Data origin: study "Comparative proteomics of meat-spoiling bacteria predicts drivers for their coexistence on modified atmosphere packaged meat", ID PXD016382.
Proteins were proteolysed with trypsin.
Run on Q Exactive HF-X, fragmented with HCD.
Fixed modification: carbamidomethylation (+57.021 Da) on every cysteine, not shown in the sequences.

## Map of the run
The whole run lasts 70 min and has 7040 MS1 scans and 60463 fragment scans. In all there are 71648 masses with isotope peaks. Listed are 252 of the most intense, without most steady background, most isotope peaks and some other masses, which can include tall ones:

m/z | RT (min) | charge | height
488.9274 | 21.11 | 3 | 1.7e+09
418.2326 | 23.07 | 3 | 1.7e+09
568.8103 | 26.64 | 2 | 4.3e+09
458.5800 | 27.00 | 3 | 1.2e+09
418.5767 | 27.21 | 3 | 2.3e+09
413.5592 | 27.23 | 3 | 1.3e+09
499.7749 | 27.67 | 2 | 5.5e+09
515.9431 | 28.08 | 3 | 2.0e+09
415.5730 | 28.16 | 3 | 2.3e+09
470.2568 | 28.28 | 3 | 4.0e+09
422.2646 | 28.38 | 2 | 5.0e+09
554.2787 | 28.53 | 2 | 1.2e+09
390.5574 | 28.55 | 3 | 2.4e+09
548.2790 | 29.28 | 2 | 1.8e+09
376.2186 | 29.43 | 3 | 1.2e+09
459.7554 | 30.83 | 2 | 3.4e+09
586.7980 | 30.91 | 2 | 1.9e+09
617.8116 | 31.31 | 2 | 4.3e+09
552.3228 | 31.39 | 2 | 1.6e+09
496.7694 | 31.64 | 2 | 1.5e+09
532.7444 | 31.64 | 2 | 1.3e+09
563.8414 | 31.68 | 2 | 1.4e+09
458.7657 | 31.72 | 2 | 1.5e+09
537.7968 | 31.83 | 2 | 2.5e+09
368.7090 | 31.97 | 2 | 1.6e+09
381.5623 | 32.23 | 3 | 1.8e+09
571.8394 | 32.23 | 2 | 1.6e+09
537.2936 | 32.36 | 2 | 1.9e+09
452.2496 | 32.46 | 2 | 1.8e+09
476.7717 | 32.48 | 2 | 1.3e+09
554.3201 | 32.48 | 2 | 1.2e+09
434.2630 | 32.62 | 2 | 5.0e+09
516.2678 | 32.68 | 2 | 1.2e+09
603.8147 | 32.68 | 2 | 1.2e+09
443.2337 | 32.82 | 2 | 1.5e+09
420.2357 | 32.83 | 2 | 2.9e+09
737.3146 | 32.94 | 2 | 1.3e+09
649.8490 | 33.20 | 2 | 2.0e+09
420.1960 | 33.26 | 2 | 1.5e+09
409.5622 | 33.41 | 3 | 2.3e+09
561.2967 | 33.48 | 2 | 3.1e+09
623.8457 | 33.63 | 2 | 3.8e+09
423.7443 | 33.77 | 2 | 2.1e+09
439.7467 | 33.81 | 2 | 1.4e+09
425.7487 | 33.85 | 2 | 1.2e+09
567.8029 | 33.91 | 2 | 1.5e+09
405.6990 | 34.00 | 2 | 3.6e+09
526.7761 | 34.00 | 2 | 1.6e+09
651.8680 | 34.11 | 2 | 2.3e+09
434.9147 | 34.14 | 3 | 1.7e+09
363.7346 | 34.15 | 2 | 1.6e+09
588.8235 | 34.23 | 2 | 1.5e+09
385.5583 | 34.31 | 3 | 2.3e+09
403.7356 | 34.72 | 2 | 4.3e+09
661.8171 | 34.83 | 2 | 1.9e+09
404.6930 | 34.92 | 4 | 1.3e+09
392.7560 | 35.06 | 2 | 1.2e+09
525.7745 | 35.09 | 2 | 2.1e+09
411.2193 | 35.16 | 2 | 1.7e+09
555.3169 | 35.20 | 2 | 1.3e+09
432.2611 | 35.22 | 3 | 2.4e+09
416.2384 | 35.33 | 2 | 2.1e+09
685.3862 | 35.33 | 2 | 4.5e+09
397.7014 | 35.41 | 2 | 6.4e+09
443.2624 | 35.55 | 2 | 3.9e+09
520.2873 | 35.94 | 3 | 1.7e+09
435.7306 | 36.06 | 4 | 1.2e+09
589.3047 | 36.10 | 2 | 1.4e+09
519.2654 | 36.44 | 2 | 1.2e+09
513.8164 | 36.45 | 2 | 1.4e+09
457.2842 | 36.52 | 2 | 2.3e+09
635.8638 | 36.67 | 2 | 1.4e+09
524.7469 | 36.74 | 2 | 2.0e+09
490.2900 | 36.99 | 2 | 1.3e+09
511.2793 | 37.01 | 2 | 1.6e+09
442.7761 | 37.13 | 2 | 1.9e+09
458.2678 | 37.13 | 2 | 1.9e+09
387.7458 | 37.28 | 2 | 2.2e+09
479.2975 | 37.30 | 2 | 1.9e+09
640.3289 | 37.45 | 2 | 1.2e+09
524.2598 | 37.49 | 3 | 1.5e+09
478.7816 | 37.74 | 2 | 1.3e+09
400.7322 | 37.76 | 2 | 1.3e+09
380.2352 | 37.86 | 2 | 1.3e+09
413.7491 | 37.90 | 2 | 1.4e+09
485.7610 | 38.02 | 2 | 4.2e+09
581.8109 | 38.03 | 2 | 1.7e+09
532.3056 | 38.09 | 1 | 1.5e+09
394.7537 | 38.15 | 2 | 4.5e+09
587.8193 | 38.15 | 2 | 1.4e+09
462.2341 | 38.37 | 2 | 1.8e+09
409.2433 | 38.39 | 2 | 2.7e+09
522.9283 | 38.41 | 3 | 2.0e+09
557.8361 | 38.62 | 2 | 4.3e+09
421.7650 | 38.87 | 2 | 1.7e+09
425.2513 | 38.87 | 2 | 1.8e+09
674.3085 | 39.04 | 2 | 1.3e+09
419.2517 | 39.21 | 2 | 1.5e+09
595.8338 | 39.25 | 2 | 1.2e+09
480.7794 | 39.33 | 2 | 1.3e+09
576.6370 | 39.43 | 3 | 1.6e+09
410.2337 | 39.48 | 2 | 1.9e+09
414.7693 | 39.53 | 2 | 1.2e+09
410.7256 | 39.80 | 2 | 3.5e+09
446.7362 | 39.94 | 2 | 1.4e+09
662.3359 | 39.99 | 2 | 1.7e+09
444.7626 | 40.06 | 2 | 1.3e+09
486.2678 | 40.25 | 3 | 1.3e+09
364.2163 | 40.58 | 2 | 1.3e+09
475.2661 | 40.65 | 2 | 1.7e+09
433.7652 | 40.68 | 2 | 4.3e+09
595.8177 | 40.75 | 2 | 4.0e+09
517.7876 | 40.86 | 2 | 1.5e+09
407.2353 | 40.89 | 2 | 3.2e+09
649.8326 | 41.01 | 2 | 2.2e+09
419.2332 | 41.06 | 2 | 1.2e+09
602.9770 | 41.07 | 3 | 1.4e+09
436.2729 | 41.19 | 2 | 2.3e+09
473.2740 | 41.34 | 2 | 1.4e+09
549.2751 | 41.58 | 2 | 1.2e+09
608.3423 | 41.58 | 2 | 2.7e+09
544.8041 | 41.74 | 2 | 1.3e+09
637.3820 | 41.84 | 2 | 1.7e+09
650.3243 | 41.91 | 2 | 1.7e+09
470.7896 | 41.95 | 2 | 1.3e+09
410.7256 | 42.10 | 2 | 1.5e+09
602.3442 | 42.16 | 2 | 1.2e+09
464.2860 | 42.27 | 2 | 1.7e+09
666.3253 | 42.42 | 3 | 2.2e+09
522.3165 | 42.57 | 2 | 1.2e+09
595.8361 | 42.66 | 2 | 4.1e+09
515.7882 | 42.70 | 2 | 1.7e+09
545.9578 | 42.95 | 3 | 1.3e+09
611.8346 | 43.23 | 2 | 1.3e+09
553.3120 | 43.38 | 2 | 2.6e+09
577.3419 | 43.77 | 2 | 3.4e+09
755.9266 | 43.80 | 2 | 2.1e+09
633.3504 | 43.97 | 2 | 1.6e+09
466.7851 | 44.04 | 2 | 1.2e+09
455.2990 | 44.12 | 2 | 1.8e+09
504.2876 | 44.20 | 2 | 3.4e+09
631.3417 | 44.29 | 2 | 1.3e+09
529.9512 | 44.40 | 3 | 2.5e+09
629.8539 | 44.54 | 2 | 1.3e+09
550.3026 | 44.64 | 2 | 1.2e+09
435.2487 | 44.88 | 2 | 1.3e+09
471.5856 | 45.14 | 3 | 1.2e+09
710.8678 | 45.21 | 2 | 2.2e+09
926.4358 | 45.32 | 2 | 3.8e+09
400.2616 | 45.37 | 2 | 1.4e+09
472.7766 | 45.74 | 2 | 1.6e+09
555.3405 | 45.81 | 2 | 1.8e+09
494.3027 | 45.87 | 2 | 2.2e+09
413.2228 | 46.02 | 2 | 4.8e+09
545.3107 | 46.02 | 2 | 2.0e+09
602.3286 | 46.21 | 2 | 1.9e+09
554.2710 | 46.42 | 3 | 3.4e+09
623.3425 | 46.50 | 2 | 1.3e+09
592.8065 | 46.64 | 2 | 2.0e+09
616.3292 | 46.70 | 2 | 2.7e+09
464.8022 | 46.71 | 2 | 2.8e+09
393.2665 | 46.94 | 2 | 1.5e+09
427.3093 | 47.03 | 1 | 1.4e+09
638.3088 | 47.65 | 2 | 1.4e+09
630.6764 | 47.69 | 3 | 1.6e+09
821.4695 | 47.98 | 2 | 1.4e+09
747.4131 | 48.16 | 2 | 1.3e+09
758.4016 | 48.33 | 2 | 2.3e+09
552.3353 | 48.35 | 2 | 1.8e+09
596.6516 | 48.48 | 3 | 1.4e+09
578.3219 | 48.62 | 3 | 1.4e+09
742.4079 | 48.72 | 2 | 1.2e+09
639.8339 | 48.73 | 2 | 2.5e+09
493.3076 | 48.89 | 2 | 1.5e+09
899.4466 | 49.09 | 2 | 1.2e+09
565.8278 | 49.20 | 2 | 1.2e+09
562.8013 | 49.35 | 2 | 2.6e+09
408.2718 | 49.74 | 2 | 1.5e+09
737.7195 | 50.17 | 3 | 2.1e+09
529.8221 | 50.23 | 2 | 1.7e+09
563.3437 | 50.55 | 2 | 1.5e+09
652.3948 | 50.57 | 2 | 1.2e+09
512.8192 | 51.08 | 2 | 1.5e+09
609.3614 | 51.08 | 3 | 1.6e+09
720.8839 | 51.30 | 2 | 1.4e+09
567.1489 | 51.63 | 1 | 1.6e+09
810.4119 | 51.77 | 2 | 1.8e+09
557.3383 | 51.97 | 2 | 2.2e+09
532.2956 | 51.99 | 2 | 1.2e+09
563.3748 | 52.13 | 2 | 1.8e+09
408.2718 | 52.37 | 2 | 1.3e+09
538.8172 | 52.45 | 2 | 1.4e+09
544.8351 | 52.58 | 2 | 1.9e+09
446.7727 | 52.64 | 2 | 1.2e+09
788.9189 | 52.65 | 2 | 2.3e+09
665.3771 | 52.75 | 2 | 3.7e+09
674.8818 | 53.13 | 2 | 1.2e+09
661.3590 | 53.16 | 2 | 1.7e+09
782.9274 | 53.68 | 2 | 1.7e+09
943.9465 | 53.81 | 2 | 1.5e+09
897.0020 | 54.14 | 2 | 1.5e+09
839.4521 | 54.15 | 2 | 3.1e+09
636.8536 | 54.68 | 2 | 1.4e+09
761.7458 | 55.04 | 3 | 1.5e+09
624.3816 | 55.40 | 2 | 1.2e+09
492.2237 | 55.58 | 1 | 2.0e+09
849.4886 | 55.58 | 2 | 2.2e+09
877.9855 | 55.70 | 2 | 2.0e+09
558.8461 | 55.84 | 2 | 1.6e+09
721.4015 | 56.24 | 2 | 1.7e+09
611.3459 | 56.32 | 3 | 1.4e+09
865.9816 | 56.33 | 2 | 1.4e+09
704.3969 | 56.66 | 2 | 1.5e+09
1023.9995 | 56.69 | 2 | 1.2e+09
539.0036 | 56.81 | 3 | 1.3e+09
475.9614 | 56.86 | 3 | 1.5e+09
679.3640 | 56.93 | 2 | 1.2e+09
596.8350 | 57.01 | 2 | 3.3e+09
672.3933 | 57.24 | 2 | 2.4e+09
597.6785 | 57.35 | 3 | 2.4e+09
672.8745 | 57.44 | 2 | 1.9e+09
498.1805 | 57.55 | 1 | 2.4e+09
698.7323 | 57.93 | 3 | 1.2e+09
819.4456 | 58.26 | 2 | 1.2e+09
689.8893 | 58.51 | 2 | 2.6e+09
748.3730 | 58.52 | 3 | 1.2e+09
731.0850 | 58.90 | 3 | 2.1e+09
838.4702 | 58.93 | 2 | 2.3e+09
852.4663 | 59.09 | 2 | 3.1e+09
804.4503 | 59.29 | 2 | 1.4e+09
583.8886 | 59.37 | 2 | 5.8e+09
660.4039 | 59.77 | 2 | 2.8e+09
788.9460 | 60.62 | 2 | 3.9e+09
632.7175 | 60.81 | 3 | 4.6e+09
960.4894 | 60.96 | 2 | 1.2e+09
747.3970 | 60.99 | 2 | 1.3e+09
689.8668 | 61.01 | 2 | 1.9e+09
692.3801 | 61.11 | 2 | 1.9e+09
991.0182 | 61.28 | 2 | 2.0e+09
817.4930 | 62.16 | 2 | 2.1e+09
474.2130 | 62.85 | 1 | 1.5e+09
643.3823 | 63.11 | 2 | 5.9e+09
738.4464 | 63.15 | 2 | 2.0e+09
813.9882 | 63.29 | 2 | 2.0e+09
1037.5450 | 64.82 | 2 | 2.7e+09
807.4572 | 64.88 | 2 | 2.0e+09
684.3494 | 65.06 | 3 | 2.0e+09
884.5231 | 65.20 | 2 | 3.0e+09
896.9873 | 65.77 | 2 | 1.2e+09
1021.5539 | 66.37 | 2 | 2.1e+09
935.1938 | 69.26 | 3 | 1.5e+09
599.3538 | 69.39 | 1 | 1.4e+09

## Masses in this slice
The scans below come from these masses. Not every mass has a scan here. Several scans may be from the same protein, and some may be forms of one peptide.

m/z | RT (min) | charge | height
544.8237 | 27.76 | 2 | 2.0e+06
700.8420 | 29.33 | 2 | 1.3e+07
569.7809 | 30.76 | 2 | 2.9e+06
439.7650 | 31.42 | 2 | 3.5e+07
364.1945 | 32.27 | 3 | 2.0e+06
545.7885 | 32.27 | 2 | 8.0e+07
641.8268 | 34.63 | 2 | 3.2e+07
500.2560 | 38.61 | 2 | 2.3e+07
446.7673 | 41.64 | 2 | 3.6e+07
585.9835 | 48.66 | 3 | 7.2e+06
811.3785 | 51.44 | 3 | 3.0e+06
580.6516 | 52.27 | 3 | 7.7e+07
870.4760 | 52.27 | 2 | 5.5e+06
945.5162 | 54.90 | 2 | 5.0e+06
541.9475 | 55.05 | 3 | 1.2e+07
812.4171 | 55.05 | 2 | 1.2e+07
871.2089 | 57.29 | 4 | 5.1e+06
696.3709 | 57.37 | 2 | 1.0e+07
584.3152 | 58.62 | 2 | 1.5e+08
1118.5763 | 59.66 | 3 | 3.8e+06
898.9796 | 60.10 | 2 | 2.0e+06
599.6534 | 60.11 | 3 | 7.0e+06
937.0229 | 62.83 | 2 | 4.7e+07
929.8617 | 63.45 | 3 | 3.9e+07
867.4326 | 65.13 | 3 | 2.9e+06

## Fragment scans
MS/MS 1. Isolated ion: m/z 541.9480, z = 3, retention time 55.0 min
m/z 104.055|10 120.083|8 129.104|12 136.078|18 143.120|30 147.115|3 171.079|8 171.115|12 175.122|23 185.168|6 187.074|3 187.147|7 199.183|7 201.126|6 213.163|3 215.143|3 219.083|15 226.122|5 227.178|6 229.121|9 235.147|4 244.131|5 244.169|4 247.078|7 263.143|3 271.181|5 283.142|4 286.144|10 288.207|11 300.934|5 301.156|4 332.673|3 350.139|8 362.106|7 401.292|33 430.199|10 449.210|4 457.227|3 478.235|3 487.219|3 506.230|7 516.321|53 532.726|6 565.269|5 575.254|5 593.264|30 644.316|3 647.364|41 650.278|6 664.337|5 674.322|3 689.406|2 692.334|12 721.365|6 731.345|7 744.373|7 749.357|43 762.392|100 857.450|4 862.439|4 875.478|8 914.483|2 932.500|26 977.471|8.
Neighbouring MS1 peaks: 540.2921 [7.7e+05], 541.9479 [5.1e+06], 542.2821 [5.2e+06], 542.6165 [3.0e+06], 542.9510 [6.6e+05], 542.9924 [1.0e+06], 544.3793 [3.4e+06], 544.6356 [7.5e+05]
Top hit: DKGEYVGIDMDLLR (prob. 99%)
Source protein: Glutamine ABC transporter substrate-binding protein GlnH (BTBSAS_90038, A0A1D2L6T5)
Peak identities: 175.122 [y1], 288.207 [y2], 401.292 [y3], 516.321 [y4], 647.364 [y5], 762.392 [y6], 875.478 [y7], 932.500 [y8], 244.131 [b2], 301.156 [b3], 430.199 [b4], 593.264 [b5], 692.334 [b6], 749.357 [b7], 862.439 [b8], 977.471 [b9], 271.181 [y2-NH3], 914.483 [y8-H2O], 226.122 [b2-H2O], 283.142 [b3-H2O], 575.254 [b5-H2O], 674.322 [b6-H2O], 731.345 [b7-H2O], 565.269 [a5], 664.337 [a6], 721.365 [a7], 143.120 [int GI-CO], 171.115 [int GI], 187.074 [int GE], 199.183 [int LL-CO], 201.126 [int ID-CO], 219.083 [int DM-CO], 227.178 [int LL], 229.121 [int ID], 235.147 [int YV-CO], 247.078 [int DM], 263.143 [int YV], 286.144 [int GID], 350.139 [int GEY], 362.106 [int DMD], 449.210 [int GEYV], 478.235 [int KGEY], 104.055 [imm(M)], 136.078 [imm(Y)]

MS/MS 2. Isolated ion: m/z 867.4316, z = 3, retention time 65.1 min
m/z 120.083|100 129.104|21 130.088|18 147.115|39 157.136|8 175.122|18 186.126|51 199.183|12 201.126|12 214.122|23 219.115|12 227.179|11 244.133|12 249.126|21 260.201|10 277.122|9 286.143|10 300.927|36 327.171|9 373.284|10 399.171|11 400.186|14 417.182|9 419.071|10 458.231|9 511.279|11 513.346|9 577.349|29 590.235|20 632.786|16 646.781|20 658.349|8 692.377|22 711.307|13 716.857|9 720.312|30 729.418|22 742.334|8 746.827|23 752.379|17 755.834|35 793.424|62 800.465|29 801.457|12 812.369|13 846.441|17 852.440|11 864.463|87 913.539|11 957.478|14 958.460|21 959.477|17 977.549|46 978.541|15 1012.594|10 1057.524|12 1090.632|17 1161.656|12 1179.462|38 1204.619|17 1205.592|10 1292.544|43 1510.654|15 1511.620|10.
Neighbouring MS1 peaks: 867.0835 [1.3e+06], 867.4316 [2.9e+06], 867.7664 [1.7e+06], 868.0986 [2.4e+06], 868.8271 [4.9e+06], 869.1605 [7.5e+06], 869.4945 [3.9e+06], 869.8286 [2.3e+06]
Top hit: DKVDQM[+15.9949]TDDDIFALLATDGM[+15.9949]LIK (prob. 99%)
Source protein: Putative oxidoreductase with thioredoxin domain (yusI, A0A1D2KKU5)
Peak identities: 147.115 [y1], 260.201 [y2], 373.284 [y3], 577.349 [y5], 692.377 [y6], 793.424 [y7], 864.463 [y8], 977.549 [y9], 1090.632 [y10], 1161.656 [y11], 244.133 [b2], 458.231 [b4], 1179.462 [b10], 590.235 [b10 2+], 1292.544 [b11], 646.781 [b11 2+], 720.312 [b12 2+], 1510.654 [b13], 755.834 [b13 2+], 812.369 [b14 2+], 129.104 [y1-H2O], 130.088 [y1-NH3], 513.346 [y5-CH4SO], 800.465 [y8-CH4SO], 846.441 [y8-H2O], 711.307 [b12-H2O 2+], 746.827 [b13-H2O 2+], 199.183 [int LL-CO], 219.115 [int FA], 227.179 [int LL], 120.083 [imm(F)]

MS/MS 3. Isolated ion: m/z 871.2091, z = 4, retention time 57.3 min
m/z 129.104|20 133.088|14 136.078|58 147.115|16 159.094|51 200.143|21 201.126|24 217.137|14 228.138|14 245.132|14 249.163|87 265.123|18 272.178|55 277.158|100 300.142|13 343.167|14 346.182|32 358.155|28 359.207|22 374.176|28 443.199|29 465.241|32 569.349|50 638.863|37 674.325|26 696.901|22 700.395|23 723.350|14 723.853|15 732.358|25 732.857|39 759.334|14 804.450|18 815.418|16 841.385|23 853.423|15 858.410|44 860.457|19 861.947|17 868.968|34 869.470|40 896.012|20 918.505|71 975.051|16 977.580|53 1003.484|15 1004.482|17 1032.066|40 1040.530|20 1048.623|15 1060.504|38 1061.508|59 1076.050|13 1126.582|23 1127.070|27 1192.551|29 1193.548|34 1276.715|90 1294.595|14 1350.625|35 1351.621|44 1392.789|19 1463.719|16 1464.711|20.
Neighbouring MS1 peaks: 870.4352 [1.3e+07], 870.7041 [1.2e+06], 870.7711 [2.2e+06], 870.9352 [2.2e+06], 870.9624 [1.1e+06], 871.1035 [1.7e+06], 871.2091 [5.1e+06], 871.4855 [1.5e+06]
Top hit: WLTDNEVPFESVNIVENTPTASELKEVYKK isolated at M+2 (prob. 90%)
Source protein: Putative oxidoreductase with thioredoxin domain (yusI, A0A1D2KKU5)
Peak identities: 147.115 [y1], 1392.789 [y12], 696.901 [y12 2+], 804.450 [y14 2+], 868.968 [y15 2+], 918.505 [y16 2+], 975.051 [y17 2+], 1032.066 [y18 2+], 759.334 [b6], 858.410 [b7], 129.104 [y1-H2O], 860.457 [y15-NH3 2+], 841.385 [b7-NH3], 1463.719 [b26-NH3 2+], 272.178 [a2], 343.167 [int NEV], 374.176 [int PFE], 674.325 [int PFESVN], 136.078 [imm(Y)], 159.094 [imm(W)], 869.470 [y15 2+ 13C]

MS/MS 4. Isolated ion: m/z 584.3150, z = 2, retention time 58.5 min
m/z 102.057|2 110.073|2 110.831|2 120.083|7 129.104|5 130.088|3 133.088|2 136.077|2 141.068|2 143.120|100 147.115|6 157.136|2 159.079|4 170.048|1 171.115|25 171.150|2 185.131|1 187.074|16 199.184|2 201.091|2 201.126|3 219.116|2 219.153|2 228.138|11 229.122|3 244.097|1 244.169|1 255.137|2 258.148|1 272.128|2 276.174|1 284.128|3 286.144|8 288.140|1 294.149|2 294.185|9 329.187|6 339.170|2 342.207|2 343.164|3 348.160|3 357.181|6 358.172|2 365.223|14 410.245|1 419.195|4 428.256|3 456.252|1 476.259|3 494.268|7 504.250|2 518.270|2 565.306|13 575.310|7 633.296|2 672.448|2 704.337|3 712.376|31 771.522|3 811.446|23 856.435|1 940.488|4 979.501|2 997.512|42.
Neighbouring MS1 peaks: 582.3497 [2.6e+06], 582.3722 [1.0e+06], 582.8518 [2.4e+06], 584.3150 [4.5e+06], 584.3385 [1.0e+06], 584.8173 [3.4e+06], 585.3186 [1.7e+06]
Top hit: GIGEVFAEAFK (prob. 99%)
Source protein: Xanthine phosphoribosyltransferase (xpt, A0A1D2K871)
Peak identities: 147.115 [y1], 294.185 [y2], 365.223 [y3], 494.268 [y4], 565.306 [y5], 712.376 [y6], 811.446 [y7], 940.488 [y8], 997.512 [y9], 171.115 [b2], 228.138 [b3], 357.181 [b4], 456.252 [b5], 129.104 [y1-H2O], 130.088 [y1-NH3], 276.174 [y2-H2O], 476.259 [y4-H2O], 979.501 [y9-H2O], 339.170 [b4-H2O], 856.435 [b9-H2O], 143.120 [a2], 329.187 [a4], 428.256 [a5], 575.310 [parent-H2O 2+], 159.079 [int GE-CO], 187.074 [int GE], 201.091 [int AE], 201.126 [int EV-CO], 219.116 [int FA], 229.122 [int EV], 272.128 [int AEA], 286.144 [int GEV], 348.160 [int FAE], 419.195 [int FAEA], 102.057 [imm(E)], 120.083 [imm(F)]

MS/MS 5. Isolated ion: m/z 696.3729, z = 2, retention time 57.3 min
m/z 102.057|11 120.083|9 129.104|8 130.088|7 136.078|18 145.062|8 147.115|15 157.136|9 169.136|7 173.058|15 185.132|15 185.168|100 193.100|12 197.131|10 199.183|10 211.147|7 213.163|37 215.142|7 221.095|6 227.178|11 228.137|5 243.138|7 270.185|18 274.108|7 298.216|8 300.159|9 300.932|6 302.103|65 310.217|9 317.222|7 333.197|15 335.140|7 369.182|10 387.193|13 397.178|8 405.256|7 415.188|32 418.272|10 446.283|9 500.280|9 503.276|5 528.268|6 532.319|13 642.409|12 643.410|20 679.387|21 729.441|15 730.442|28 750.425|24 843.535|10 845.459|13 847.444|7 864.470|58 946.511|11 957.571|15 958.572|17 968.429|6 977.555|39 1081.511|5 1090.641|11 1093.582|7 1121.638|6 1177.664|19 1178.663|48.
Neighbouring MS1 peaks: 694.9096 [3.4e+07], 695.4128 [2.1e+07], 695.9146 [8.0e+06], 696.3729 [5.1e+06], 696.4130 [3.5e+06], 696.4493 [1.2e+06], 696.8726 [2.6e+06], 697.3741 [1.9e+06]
Top hit: N[+0.9840]GELLNAFNTGLK (prob. 98%)
Source protein: Glutamine ABC transporter substrate-binding protein GlnH (BTBSAS_90038, A0A1D2L6T5)
Peak identities: 147.115 [y1], 317.222 [y3], 418.272 [y4], 532.319 [y5], 679.387 [y6], 750.425 [y7], 864.470 [y8], 977.555 [y9], 1090.641 [y10], 173.058 [b2], 302.103 [b3], 415.188 [b4], 528.268 [b5], 129.104 [y1-H2O], 130.088 [y1-NH3], 847.444 [y8-NH3], 397.178 [b4-H2O], 145.062 [a2], 274.108 [a3], 387.193 [a4], 500.280 [a5], 300.159 [int GEL], 102.057 [imm(E)], 120.083 [imm(F)]

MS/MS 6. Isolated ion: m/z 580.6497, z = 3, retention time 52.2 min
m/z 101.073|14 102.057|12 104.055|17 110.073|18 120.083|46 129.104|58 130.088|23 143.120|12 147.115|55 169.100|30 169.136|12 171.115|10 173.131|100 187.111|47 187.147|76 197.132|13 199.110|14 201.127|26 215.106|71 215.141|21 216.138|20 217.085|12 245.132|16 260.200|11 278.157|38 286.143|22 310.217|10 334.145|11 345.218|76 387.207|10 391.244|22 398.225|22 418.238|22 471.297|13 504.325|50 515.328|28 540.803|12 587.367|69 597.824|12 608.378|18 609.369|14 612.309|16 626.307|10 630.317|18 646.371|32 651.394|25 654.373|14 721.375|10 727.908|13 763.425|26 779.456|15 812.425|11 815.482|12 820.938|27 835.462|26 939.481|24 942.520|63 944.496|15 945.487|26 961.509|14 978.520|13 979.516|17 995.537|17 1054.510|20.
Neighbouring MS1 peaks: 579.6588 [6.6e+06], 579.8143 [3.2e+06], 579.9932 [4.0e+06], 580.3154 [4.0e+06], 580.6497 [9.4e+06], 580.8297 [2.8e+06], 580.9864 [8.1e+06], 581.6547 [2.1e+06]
Top hit: VDAFLNHQIDPVLMK (prob. 99%)
Source protein: Xanthine phosphoribosyltransferase (xpt, A0A1D2K871)
Peak identities: 147.115 [y1], 278.157 [y2], 391.244 [y3], 587.367 [y5], 815.482 [y7], 540.803 [y9 2+], 597.824 [y10 2+], 654.373 [y11 2+], 727.908 [y12 2+], 763.425 [y13 2+], 820.938 [y14 2+], 215.106 [b2], 286.143 [b3], 129.104 [y1-H2O], 130.088 [y1-NH3], 812.425 [y14-NH3 2+], 187.111 [a2], 310.217 [int PVL], 334.145 [int DAF], 101.073 [imm(Q)], 104.055 [imm(M)], 110.073 [imm(H)], 120.083 [imm(F)]
Probable co-eluting peptide: SKTPSELSEQFPFIK, charge 3, m/z 579.98; its peaks: 216.138 [b2], 260.200 [y2], 504.325 [y4], 630.317 [b6], 651.394 [y5], 779.456 [y6], 995.537 [y8]

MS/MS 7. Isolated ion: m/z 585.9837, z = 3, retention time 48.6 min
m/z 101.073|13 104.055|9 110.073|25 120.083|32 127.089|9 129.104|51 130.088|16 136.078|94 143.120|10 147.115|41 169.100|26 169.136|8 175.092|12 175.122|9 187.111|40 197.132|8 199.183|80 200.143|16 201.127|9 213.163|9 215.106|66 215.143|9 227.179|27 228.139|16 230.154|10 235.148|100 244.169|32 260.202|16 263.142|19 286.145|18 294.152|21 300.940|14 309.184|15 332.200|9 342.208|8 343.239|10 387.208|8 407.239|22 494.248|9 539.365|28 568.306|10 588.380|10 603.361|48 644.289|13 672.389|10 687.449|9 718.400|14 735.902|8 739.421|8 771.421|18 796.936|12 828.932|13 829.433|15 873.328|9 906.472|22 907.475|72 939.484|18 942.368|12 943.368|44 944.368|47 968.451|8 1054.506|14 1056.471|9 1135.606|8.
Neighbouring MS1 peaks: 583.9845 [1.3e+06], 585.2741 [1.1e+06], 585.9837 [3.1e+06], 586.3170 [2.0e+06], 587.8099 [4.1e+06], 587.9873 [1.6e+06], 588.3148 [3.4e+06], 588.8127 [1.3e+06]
Against scan 6, this peptide measures about 16.00 Da heavier. The peaks in common include scan 6's b2, b3 and y1. Moved by the same mass, divided by the ion's charge: that scan's y2 to 294.152, y3 to 407.239, y5 to 603.361, y12 2+ to 735.902, y13 2+ to 771.421.
Top hit: VDAFLNHQIDPVLM[+15.9949]K (prob. 99%)
Source protein: Xanthine phosphoribosyltransferase (xpt, A0A1D2K871)
Peak identities: 147.115 [y1], 294.152 [y2], 407.239 [y3], 603.361 [y5], 735.902 [y12 2+], 771.421 [y13 2+], 828.932 [y14 2+], 215.106 [b2], 286.145 [b3], 129.104 [y1-H2O], 130.088 [y1-NH3], 230.154 [y2-CH4SO], 343.239 [y3-CH4SO], 539.365 [y5-CH4SO], 739.421 [y13-CH4SO 2+], 796.936 [y14-CH4SO 2+], 187.111 [a2], 332.200 [int AFL], 101.073 [imm(Q)], 104.055 [imm(M)], 110.073 [imm(H)], 120.083 [imm(F)], 829.433 [y14 2+ 13C]

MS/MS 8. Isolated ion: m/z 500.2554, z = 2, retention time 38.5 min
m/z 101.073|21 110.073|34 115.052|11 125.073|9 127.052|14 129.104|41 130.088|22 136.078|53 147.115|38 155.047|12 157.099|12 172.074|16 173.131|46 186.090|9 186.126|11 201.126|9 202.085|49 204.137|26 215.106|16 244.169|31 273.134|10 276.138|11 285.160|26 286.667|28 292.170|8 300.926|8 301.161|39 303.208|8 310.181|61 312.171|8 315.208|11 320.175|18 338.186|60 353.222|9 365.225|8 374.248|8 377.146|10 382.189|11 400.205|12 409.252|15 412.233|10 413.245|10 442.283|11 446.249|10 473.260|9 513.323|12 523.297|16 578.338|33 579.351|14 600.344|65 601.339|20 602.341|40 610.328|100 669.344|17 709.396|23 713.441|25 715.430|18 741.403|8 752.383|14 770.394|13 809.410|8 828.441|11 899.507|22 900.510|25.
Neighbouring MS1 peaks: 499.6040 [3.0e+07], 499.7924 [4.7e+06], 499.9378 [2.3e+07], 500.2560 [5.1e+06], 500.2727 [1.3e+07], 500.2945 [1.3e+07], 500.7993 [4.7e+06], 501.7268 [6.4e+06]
Top hit: GNSYGFAVGK (prob. 99%)
Source protein: Glutamine ABC transporter substrate-binding protein GlnH (BTBSAS_90038, A0A1D2L6T5)
Peak identities: 147.115 [y1], 204.137 [y2], 303.208 [y3], 374.248 [y4], 578.338 [y6], 741.403 [y7], 828.441 [y8], 172.074 [b2], 129.104 [y1-H2O], 130.088 [y1-NH3], 186.126 [y2-H2O], 155.047 [b2-NH3], 136.078 [imm(Y)]

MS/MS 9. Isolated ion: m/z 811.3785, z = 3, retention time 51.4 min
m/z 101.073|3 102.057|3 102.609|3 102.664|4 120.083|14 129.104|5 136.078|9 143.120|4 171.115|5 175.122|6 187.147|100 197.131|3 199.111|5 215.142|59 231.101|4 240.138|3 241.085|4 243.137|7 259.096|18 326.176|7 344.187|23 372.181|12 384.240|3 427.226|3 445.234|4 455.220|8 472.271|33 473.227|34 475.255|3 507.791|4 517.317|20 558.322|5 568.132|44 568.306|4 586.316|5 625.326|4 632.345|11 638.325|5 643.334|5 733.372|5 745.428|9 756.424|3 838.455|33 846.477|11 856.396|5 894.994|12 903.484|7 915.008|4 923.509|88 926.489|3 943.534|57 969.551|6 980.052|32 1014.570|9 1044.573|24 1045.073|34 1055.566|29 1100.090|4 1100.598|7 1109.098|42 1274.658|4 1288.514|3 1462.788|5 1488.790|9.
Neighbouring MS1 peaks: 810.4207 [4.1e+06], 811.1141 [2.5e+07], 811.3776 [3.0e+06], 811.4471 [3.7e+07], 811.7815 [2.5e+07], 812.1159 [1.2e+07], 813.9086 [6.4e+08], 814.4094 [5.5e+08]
Top hit: EKYGFTTVAFDDSDSMYNDVK (prob. 60%)
Source protein: Glutamine ABC transporter substrate-binding protein GlnH (BTBSAS_90038, A0A1D2L6T5), if the peptide is right
Peak identities: 475.255 [y4], 638.325 [y5], 856.396 [y7], 1288.514 [y11], 344.187 [y3-NH3], 240.138 [b2-H2O], 231.101 [b4-NH3 2+], 455.220 [b8-NH3 2+], 102.057 [a1], 120.083 [imm(F)], 136.078 [imm(Y)]

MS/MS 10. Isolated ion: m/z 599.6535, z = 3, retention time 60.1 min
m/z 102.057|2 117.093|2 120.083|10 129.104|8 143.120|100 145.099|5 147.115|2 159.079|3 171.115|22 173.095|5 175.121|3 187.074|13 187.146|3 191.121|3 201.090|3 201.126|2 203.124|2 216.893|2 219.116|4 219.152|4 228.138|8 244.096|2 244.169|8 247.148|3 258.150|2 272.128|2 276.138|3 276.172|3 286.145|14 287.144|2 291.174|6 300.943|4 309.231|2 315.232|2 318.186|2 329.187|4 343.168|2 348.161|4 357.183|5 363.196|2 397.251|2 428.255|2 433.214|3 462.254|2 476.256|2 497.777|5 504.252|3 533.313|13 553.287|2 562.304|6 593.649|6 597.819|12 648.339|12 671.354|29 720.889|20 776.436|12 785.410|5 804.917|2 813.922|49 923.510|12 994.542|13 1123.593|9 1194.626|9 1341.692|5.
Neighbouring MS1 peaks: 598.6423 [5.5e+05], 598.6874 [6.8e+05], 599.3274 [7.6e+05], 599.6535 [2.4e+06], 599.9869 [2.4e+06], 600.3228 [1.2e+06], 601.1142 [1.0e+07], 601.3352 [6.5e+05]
Compared with scan 4, this peptide measures about 629.32 Da heavier. The peaks in common include scan 4's b2, b3 and b4. Shifted by that mass: that scan's y1 to 776.436 (y7 here), y2 to 923.510 (y8 here), y3 to 994.542 (y9 here), y4 to 1123.593 (y10 here), y5 to 1194.626 (y11 here).
Top hit: GIGEVFAEAFKDSGITR (prob. 99%)
Source protein: Xanthine phosphoribosyltransferase (xpt, A0A1D2K871)
Peak identities: 175.121 [y1], 276.172 [y2], 533.313 [y5], 648.339 [y6], 776.436 [y7], 923.510 [y8], 462.254 [y8 2+], 994.542 [y9], 497.777 [y9 2+], 1123.593 [y10], 562.304 [y10 2+], 1194.626 [y11], 597.819 [y11 2+], 1341.692 [y12], 671.354 [y12 2+], 720.889 [y13 2+], 785.410 [y14 2+], 813.922 [y15 2+], 171.115 [b2], 228.138 [b3], 357.183 [b4], 804.917 [y15-H2O 2+], 143.120 [a2], 329.187 [a4], 593.649 [parent-H2O 3+], 159.079 [int GE-CO], 173.095 [int AE-CO], 187.074 [int GE], 191.121 [int FA-CO], 201.090 [int AE], 219.116 [int FA], 219.152 [int VF-CO], 247.148 [int VF], 258.150 [int SGI], 272.128 [int AEA], 286.145 [int GEV], 318.186 [int VFA], 348.161 [int FAE], 433.214 [int GEVF], 476.256 [int EAFK], 102.057 [imm(E)], 120.083 [imm(F)]

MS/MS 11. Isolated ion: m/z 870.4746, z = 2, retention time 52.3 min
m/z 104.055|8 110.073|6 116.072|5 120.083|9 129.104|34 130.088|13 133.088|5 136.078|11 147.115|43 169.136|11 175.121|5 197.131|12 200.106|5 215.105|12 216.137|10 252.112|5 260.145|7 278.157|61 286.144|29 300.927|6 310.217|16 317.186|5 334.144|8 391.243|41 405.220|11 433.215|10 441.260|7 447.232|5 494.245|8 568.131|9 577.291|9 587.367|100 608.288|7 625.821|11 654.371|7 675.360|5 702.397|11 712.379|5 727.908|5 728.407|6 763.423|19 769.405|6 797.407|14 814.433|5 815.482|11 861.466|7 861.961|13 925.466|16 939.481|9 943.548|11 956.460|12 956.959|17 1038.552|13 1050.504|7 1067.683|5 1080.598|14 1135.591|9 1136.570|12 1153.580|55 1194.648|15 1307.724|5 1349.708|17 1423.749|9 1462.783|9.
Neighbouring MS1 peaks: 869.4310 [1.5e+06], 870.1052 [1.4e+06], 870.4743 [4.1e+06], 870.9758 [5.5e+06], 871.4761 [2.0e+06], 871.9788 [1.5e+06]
The same neutral mass as scan 6, at another charge and at about the same time. The peaks in common include scan 6's y1, y2, y3, y5, y7, y11 2+, y12 2+ and y13 2+.
Top hit: VDAFLNHQIDPVLMK (prob. 99%)
Source protein: Xanthine phosphoribosyltransferase (xpt, A0A1D2K871)
Peak identities: 147.115 [y1], 278.157 [y2], 391.243 [y3], 587.367 [y5], 702.397 [y6], 815.482 [y7], 943.548 [y8], 1080.598 [y9], 1194.648 [y10], 1307.724 [y11], 654.371 [y11 2+], 727.908 [y12 2+], 763.423 [y13 2+], 215.105 [b2], 286.144 [b3], 433.215 [b4], 797.407 [b7], 925.466 [b8], 1038.552 [b9], 1153.580 [b10], 577.291 [b10 2+], 625.821 [b11 2+], 1349.708 [b12], 675.360 [b12 2+], 1462.783 [b13], 129.104 [y1-H2O], 130.088 [y1-NH3], 260.145 [y2-H2O], 405.220 [a4], 769.405 [a7], 861.466 [parent-H2O 2+], 861.961 [parent-NH3 2+], 169.136 [int PV-CO], 197.131 [int PV], 252.112 [int NH], 310.217 [int PVL], 334.144 [int DAF], 441.260 [int PVLM], 447.232 [int DAFL], 494.245 [int HQID], 104.055 [imm(M)], 110.073 [imm(H)], 120.083 [imm(F)], 728.407 [y12 2+ 13C]

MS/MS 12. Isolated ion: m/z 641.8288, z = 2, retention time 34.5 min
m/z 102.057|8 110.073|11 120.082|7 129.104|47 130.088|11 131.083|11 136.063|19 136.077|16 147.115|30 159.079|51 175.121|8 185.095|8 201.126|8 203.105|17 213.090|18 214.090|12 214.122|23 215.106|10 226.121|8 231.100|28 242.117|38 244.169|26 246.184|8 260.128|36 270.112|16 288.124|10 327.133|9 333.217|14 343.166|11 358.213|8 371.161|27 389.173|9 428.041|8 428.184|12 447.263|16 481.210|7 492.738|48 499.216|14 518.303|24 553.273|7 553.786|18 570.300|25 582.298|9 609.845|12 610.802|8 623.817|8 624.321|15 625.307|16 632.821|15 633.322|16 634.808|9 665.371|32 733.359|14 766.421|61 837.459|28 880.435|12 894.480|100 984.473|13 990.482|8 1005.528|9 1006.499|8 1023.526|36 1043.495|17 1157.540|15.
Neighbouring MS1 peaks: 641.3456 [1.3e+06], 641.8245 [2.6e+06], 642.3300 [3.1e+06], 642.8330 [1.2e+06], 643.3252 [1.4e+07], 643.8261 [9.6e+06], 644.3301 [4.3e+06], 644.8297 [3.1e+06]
Top hit: TGTEGATFANSVK (prob. 99%)
Source protein: Glutamine ABC transporter substrate-binding protein GlnH (BTBSAS_90038, A0A1D2L6T5)
Peak identities: 147.115 [y1], 246.184 [y2], 333.217 [y3], 447.263 [y4], 518.303 [y5], 665.371 [y6], 766.421 [y7], 837.459 [y8], 894.480 [y9], 1023.526 [y10], 159.079 [b2], 260.128 [b3], 389.173 [b4], 129.104 [y1-H2O], 130.088 [y1-NH3], 1006.499 [y10-NH3], 553.786 [y11-H2O 2+], 582.298 [y12-H2O 2+], 242.117 [b3-H2O], 371.161 [b4-H2O], 428.184 [b5-H2O], 131.083 [a2], 632.821 [parent-H2O 2+], 203.105 [int TE-CO], 213.090 [int TE-H2O], 231.100 [int TE], 270.112 [int GTE-H2O], 288.124 [int GTE], 102.057 [imm(E)], 120.082 [imm(F)], 633.322 [parent-H2O 2+ 13C]

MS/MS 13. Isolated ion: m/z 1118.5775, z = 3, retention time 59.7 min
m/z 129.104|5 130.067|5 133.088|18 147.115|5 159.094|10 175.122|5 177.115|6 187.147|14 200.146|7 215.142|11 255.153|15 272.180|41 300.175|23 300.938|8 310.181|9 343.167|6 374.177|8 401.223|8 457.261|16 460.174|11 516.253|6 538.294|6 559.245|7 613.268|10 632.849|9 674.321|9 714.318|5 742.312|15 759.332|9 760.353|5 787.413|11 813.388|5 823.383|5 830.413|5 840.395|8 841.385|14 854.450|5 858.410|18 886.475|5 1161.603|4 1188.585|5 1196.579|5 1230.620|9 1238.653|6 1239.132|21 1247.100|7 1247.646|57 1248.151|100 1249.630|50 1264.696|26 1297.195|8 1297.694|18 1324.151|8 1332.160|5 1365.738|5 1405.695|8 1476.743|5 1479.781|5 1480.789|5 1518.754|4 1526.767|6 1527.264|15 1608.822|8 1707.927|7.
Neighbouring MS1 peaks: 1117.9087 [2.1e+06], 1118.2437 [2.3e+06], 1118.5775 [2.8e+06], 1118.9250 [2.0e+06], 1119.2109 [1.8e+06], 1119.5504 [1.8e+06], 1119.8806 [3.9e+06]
Top hit: WLTDNEVPFESVN[+0.9840]IVENTPTASELKEVYK isolated at M+1 (prob. 55%); WLTDNEVPFESVNIVENTPTASELKEVYK isolated at M+2 (prob. 30%)
Source protein: Putative oxidoreductase with thioredoxin domain (yusI, A0A1D2KKU5)
Peak identities for the leading candidate: 147.115 [y1], 310.181 [y2], 538.294 [y4], 1264.696 [y11], 632.849 [y11 2+], 1365.738 [y12], 1479.781 [y13], 1608.822 [y14], 854.450 [y15 2+], 1248.151 [y22 2+], 1297.694 [y23 2+], 1476.743 [y26 2+], 1527.264 [y27 2+], 300.175 [b2], 401.223 [b3], 516.253 [b4], 759.332 [b6], 858.410 [b7], 129.104 [y1-H2O], 1239.132 [y22-H2O 2+], 1518.754 [y27-NH3 2+], 613.268 [b5-NH3], 742.312 [b6-NH3], 840.395 [b7-H2O], 841.385 [b7-NH3], 272.180 [a2], 830.413 [a7], 187.147 [int LT-CO], 215.142 [int LT], 343.167 [int NEV], 374.177 [int PFE], 460.174 [int TDNE], 159.094 [imm(W)], 1480.789 [y13 13C]

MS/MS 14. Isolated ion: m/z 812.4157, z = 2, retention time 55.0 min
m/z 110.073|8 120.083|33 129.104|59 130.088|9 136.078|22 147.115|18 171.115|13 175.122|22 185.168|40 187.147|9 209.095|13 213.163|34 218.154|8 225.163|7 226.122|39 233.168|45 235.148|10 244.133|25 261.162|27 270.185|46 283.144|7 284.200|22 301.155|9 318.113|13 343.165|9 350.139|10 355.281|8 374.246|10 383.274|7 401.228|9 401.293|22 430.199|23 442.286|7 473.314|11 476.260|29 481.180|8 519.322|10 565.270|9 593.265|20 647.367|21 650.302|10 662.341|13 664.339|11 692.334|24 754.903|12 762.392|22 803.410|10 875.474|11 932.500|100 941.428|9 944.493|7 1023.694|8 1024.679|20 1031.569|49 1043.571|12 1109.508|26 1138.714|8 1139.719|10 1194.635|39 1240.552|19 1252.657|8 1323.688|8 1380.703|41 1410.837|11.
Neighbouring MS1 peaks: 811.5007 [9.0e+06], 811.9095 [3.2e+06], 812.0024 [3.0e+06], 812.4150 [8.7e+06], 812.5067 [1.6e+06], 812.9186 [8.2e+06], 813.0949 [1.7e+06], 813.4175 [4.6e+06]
Same neutral mass as scan 1, at another charge and at about the same time. Shared peaks include scan 1's b5, b6, y1, y3, y5, y6, y7 and y8.
Top hit: DKGEYVGIDMDLLR (prob. 99%)
Source protein: Glutamine ABC transporter substrate-binding protein GlnH (BTBSAS_90038, A0A1D2L6T5)
Peak identities: 175.122 [y1], 401.293 [y3], 647.367 [y5], 762.392 [y6], 875.474 [y7], 932.500 [y8], 1031.569 [y9], 1194.635 [y10], 1323.688 [y11], 662.341 [y11 2+], 1380.703 [y12], 754.903 [y13 2+], 244.133 [b2], 301.155 [b3], 430.199 [b4], 593.265 [b5], 692.334 [b6], 226.122 [b2-H2O], 283.144 [b3-H2O], 565.270 [a5], 664.339 [a6], 803.410 [parent-H2O 2+], 171.115 [int GI], 270.185 [int VGI], 350.139 [int GEY], 136.078 [imm(Y)]

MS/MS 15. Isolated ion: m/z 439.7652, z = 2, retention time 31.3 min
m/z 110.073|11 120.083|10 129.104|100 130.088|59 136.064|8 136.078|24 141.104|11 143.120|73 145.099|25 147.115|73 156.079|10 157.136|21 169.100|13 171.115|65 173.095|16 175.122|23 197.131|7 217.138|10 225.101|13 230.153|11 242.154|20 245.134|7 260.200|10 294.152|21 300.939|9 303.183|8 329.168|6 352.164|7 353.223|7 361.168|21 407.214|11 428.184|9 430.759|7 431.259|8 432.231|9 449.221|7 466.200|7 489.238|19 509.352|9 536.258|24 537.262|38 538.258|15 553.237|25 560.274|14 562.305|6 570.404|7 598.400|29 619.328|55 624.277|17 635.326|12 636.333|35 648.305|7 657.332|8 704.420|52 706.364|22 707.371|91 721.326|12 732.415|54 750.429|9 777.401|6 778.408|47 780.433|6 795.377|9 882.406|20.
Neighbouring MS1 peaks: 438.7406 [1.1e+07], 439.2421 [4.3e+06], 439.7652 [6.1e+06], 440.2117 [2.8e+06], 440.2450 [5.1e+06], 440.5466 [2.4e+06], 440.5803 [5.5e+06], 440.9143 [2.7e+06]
Top hit: YRELGLK (prob. 90%)
Source protein: Putative oxidoreductase with thioredoxin domain (yusI, A0A1D2KKU5)
Peak identities: 147.115 [y1], 260.200 [y2], 449.221 [b3], 562.305 [b4], 619.328 [b5], 732.415 [b6], 129.104 [y1-H2O], 130.088 [y1-NH3], 704.420 [a6], 430.759 [parent-H2O 2+], 136.078 [imm(Y)]

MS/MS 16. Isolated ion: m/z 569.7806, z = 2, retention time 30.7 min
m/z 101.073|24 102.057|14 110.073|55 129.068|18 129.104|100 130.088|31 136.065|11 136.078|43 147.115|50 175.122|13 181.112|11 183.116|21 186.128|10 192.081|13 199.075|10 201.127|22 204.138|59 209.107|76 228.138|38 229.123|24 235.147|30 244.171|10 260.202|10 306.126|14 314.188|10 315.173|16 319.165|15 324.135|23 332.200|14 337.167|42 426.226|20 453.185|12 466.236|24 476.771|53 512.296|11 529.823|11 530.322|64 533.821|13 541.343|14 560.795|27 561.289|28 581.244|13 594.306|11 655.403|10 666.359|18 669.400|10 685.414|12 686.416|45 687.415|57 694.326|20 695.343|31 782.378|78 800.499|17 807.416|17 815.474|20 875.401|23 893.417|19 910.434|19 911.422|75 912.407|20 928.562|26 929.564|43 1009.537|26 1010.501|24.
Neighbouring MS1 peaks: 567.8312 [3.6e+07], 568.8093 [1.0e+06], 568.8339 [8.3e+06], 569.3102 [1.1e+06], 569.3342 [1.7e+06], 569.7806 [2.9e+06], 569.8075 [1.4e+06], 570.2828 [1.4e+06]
Top hit: GAVESTQFDGK (prob. 99%)
Source protein: ABC transporter substrate-binding protein (BTBSAS_30005, A0A1D2K3Y3)
Peak identities: 147.115 [y1], 204.138 [y2], 319.165 [y3], 466.236 [y4], 695.343 [y6], 782.378 [y7], 911.422 [y8], 1010.501 [y9], 129.068 [b2], 228.138 [b3], 129.104 [y1-H2O], 130.088 [y1-NH3], 186.128 [y2-H2O], 893.417 [y8-H2O], 101.073 [a2], 102.057 [imm(E)]
Probable co-eluting peptide: DAHEQLLQGK, charge 2, m/z 569.80; its peaks: 324.135 [b3], 332.200 [y3], 694.326 [b6], 807.416 [b7], 815.474 [y7]

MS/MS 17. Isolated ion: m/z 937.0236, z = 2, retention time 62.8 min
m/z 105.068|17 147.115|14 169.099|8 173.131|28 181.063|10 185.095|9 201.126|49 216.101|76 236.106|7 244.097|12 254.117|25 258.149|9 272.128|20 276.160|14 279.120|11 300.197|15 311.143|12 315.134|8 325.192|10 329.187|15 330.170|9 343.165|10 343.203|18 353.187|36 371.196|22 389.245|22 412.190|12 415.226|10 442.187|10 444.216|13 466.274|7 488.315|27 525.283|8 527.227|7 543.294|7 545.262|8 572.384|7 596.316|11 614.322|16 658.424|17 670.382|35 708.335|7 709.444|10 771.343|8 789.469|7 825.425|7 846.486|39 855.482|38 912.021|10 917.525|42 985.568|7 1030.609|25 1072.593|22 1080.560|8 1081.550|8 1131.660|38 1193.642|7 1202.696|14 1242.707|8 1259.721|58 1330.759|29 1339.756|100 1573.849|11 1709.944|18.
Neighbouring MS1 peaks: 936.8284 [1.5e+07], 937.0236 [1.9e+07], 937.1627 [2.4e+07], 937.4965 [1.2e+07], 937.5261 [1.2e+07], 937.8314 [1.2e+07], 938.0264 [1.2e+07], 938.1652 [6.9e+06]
Top hit: SLVDQAGATLAGMGIVIEK (prob. 99%)
Source protein: Xanthine phosphoribosyltransferase (xpt, A0A1D2K871)
Peak identities: 147.115 [y1], 276.160 [y2], 389.245 [y3], 488.315 [y4], 658.424 [y6], 789.469 [y7], 846.486 [y8], 917.525 [y9], 1030.609 [y10], 1131.660 [y11], 1202.696 [y12], 1259.721 [y13], 1330.759 [y14], 1573.849 [y16], 201.126 [b2], 300.197 [b3], 415.226 [b4], 614.322 [b6], 258.149 [y2-H2O], 596.316 [b6-H2O], 825.425 [b9-H2O], 173.131 [a2], 216.101 [int DQ-CO], 244.097 [int DQ], 315.134 [int DQA], 343.165 [int VDQ], 343.203 [int GATL]

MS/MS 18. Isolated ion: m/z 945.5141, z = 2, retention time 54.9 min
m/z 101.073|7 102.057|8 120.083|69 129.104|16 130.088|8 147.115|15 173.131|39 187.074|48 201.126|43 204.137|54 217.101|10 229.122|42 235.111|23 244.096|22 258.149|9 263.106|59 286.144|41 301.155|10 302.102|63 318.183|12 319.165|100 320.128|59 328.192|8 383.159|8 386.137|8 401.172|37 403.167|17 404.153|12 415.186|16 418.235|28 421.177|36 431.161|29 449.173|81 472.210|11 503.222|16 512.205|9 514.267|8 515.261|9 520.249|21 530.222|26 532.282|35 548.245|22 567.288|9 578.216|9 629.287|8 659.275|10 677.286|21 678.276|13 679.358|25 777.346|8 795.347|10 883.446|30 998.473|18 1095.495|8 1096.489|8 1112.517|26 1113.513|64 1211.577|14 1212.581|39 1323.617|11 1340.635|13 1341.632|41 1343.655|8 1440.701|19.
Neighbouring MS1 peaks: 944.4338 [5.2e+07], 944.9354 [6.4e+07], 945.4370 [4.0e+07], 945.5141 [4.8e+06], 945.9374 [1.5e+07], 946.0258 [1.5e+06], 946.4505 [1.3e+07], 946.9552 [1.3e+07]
Top hit: unassigned

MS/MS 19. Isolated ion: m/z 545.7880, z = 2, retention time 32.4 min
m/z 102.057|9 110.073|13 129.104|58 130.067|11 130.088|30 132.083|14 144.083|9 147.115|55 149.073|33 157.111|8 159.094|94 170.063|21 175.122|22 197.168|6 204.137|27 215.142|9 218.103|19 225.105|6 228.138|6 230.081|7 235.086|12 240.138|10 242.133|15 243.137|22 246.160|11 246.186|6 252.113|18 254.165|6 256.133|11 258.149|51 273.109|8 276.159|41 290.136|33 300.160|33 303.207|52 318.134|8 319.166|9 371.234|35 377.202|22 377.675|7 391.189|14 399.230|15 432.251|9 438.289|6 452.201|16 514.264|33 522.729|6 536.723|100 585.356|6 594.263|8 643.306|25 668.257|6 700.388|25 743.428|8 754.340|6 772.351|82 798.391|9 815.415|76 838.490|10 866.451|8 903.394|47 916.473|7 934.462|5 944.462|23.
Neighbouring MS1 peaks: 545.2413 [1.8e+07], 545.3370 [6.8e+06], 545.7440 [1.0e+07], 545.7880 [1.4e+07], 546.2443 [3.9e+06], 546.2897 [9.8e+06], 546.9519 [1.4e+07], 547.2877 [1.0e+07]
Top hit: RPLAFDDEK (prob. 99%)
Source protein: Putative oxidoreductase with thioredoxin domain (yusI, A0A1D2KKU5)
Peak identities: 147.115 [y1], 276.159 [y2], 391.189 [y3], 934.462 [y8], 254.165 [b2], 438.289 [b4], 585.356 [b5], 700.388 [b6], 815.415 [b7], 944.462 [b8], 129.104 [y1-H2O], 130.088 [y1-NH3], 258.149 [y2-H2O], 798.391 [b7-NH3], 102.057 [imm(E)]
Probable co-eluting peptide: WMEEHMAR, charge 2, m/z 545.24; its peaks: 175.122 [y1], 246.160 [y2], 318.134 [b2], 377.202 [y3], 514.264 [y4], 643.306 [y5], 772.351 [y6], 903.394 [y7]

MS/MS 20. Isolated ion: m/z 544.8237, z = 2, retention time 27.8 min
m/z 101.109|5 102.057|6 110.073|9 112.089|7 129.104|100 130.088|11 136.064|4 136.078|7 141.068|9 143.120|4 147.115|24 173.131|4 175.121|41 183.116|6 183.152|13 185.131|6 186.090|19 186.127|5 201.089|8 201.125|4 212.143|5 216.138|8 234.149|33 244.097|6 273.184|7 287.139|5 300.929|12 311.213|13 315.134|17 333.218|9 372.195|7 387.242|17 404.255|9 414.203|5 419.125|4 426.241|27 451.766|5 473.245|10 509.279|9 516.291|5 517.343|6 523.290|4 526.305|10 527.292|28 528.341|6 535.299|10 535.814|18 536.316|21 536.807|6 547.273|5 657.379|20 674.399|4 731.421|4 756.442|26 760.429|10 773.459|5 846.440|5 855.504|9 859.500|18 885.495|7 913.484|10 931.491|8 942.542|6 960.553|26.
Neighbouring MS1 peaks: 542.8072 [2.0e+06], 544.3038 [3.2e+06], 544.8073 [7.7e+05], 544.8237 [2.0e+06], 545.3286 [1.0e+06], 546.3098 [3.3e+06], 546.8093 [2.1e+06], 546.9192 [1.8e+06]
Top hit: KTVNEIAVSK (prob. 90%)
Source protein: Xanthine phosphoribosyltransferase (xpt, A0A1D2K871)
Peak identities: 147.115 [y1], 234.149 [y2], 333.218 [y3], 404.255 [y4], 517.343 [y5], 760.429 [y7], 859.500 [y8], 960.553 [y9], 756.442 [b7], 855.504 [b8], 942.542 [b9], 129.104 [y1-H2O], 130.088 [y1-NH3], 216.138 [y2-H2O], 212.143 [b2-H2O], 311.213 [b3-H2O], 426.241 [b4-NH3], 101.109 [a1], 535.814 [parent-H2O 2+], 536.316 [parent-NH3 2+], 102.057 [imm(E)]

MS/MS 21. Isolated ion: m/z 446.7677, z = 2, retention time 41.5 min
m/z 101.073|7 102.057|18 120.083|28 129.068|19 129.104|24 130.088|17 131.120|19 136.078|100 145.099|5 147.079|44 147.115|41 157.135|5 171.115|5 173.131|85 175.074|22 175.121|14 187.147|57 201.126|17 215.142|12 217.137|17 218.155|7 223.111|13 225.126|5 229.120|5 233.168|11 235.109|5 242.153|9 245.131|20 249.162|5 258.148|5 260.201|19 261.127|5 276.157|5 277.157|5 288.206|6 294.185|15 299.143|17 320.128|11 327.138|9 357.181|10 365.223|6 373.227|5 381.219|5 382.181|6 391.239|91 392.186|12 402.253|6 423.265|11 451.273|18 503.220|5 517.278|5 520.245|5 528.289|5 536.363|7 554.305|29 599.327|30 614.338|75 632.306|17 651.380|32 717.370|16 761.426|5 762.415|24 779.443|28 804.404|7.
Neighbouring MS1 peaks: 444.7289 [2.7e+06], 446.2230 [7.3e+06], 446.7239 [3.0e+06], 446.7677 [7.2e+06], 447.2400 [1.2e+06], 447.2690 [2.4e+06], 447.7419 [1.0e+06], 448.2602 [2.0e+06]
Top hit: IQDLYLK (prob. 99%)
Source protein: Glutamine ABC transporter substrate-binding protein GlnH (BTBSAS_90038, A0A1D2L6T5)
Peak identities: 147.115 [y1], 260.201 [y2], 423.265 [y3], 651.380 [y5], 779.443 [y6], 242.153 [b2], 357.181 [b3], 129.104 [y1-H2O], 130.088 [y1-NH3], 761.426 [y6-H2O], 762.415 [y6-NH3], 381.219 [y6-H2O 2+], 225.126 [b2-NH3], 392.186 [int DLY], 520.245 [int QDLY], 101.073 [imm(Q)], 136.078 [imm(Y)]

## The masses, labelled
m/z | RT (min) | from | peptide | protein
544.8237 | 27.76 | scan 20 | KTVNEIAVSK | xpt
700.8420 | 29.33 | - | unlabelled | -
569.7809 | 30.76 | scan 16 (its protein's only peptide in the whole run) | GAVESTQFDGK | ABC transporter substrate-binding protein (A0A1D2K3Y3) (rests on one peptide)
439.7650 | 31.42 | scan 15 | YRELGLK | yusI
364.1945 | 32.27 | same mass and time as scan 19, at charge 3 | RPLAFDDEK | yusI
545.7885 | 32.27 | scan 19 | RPLAFDDEK | yusI
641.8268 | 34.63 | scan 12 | TGTEGATFANSVK | Glutamine ABC transporter substrate-binding protein GlnH (A0A1D2L6T5)
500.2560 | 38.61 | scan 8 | GNSYGFAVGK | Glutamine ABC transporter substrate-binding protein GlnH (A0A1D2L6T5)
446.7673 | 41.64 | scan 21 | IQDLYLK | Glutamine ABC transporter substrate-binding protein GlnH (A0A1D2L6T5)
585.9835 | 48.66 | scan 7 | VDAFLNHQIDPVLM[+15.9949]K | xpt
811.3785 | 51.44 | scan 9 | EKYGFTTVAFDDSDSMYNDVK (uncertain) | Glutamine ABC transporter substrate-binding protein GlnH (A0A1D2L6T5), if the peptide is right
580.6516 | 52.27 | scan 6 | VDAFLNHQIDPVLMK | xpt
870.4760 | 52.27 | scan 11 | VDAFLNHQIDPVLMK | xpt
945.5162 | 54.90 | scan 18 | unlabelled | -
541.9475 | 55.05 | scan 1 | DKGEYVGIDMDLLR | Glutamine ABC transporter substrate-binding protein GlnH (A0A1D2L6T5)
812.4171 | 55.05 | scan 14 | DKGEYVGIDMDLLR | Glutamine ABC transporter substrate-binding protein GlnH (A0A1D2L6T5)
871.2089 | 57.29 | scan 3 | WLTDNEVPFESVNIVENTPTASELKEVYKK isolated at M+2 | yusI
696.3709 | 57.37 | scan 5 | N[+0.9840]GELLNAFNTGLK | Glutamine ABC transporter substrate-binding protein GlnH (A0A1D2L6T5)
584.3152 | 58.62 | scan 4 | GIGEVFAEAFK | xpt
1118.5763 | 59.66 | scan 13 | WLTDNEVPFESVN[+0.9840]IVENTPTASELKEVYK isolated at M+1 (uncertain) | yusI
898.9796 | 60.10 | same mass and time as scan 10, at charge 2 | GIGEVFAEAFKDSGITR | xpt
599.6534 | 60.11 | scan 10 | GIGEVFAEAFKDSGITR | xpt
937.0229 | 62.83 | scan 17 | SLVDQAGATLAGMGIVIEK | xpt
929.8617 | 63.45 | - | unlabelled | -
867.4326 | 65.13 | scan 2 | DKVDQM[+15.9949]TDDDIFALLATDGM[+15.9949]LIK | yusI

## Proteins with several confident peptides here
- Scans 1, 5, 8, 12, 14 and 21: 5 peptides of Glutamine ABC transporter substrate-binding protein GlnH (BTBSAS_90038, A0A1D2L6T5). These scans cover residues 50-63, 382-394, 448-457, 460-472 and 483-489 of its 720 residues. Scan 9 may belong here too.
- Scans 2, 3, 13, 15 and 19: 5 peptides of Putative oxidoreductase with thioredoxin domain (yusI, A0A1D2KKU5). These scans cover residues 19-48 and 64-102 of its 117 residues.
- Scans 4, 6, 7, 10, 11, 17 and 20: 5 peptides of Xanthine phosphoribosyltransferase (xpt, A0A1D2K871). These scans cover residues 22-53, 102-111 and 138-156 of its 193 residues.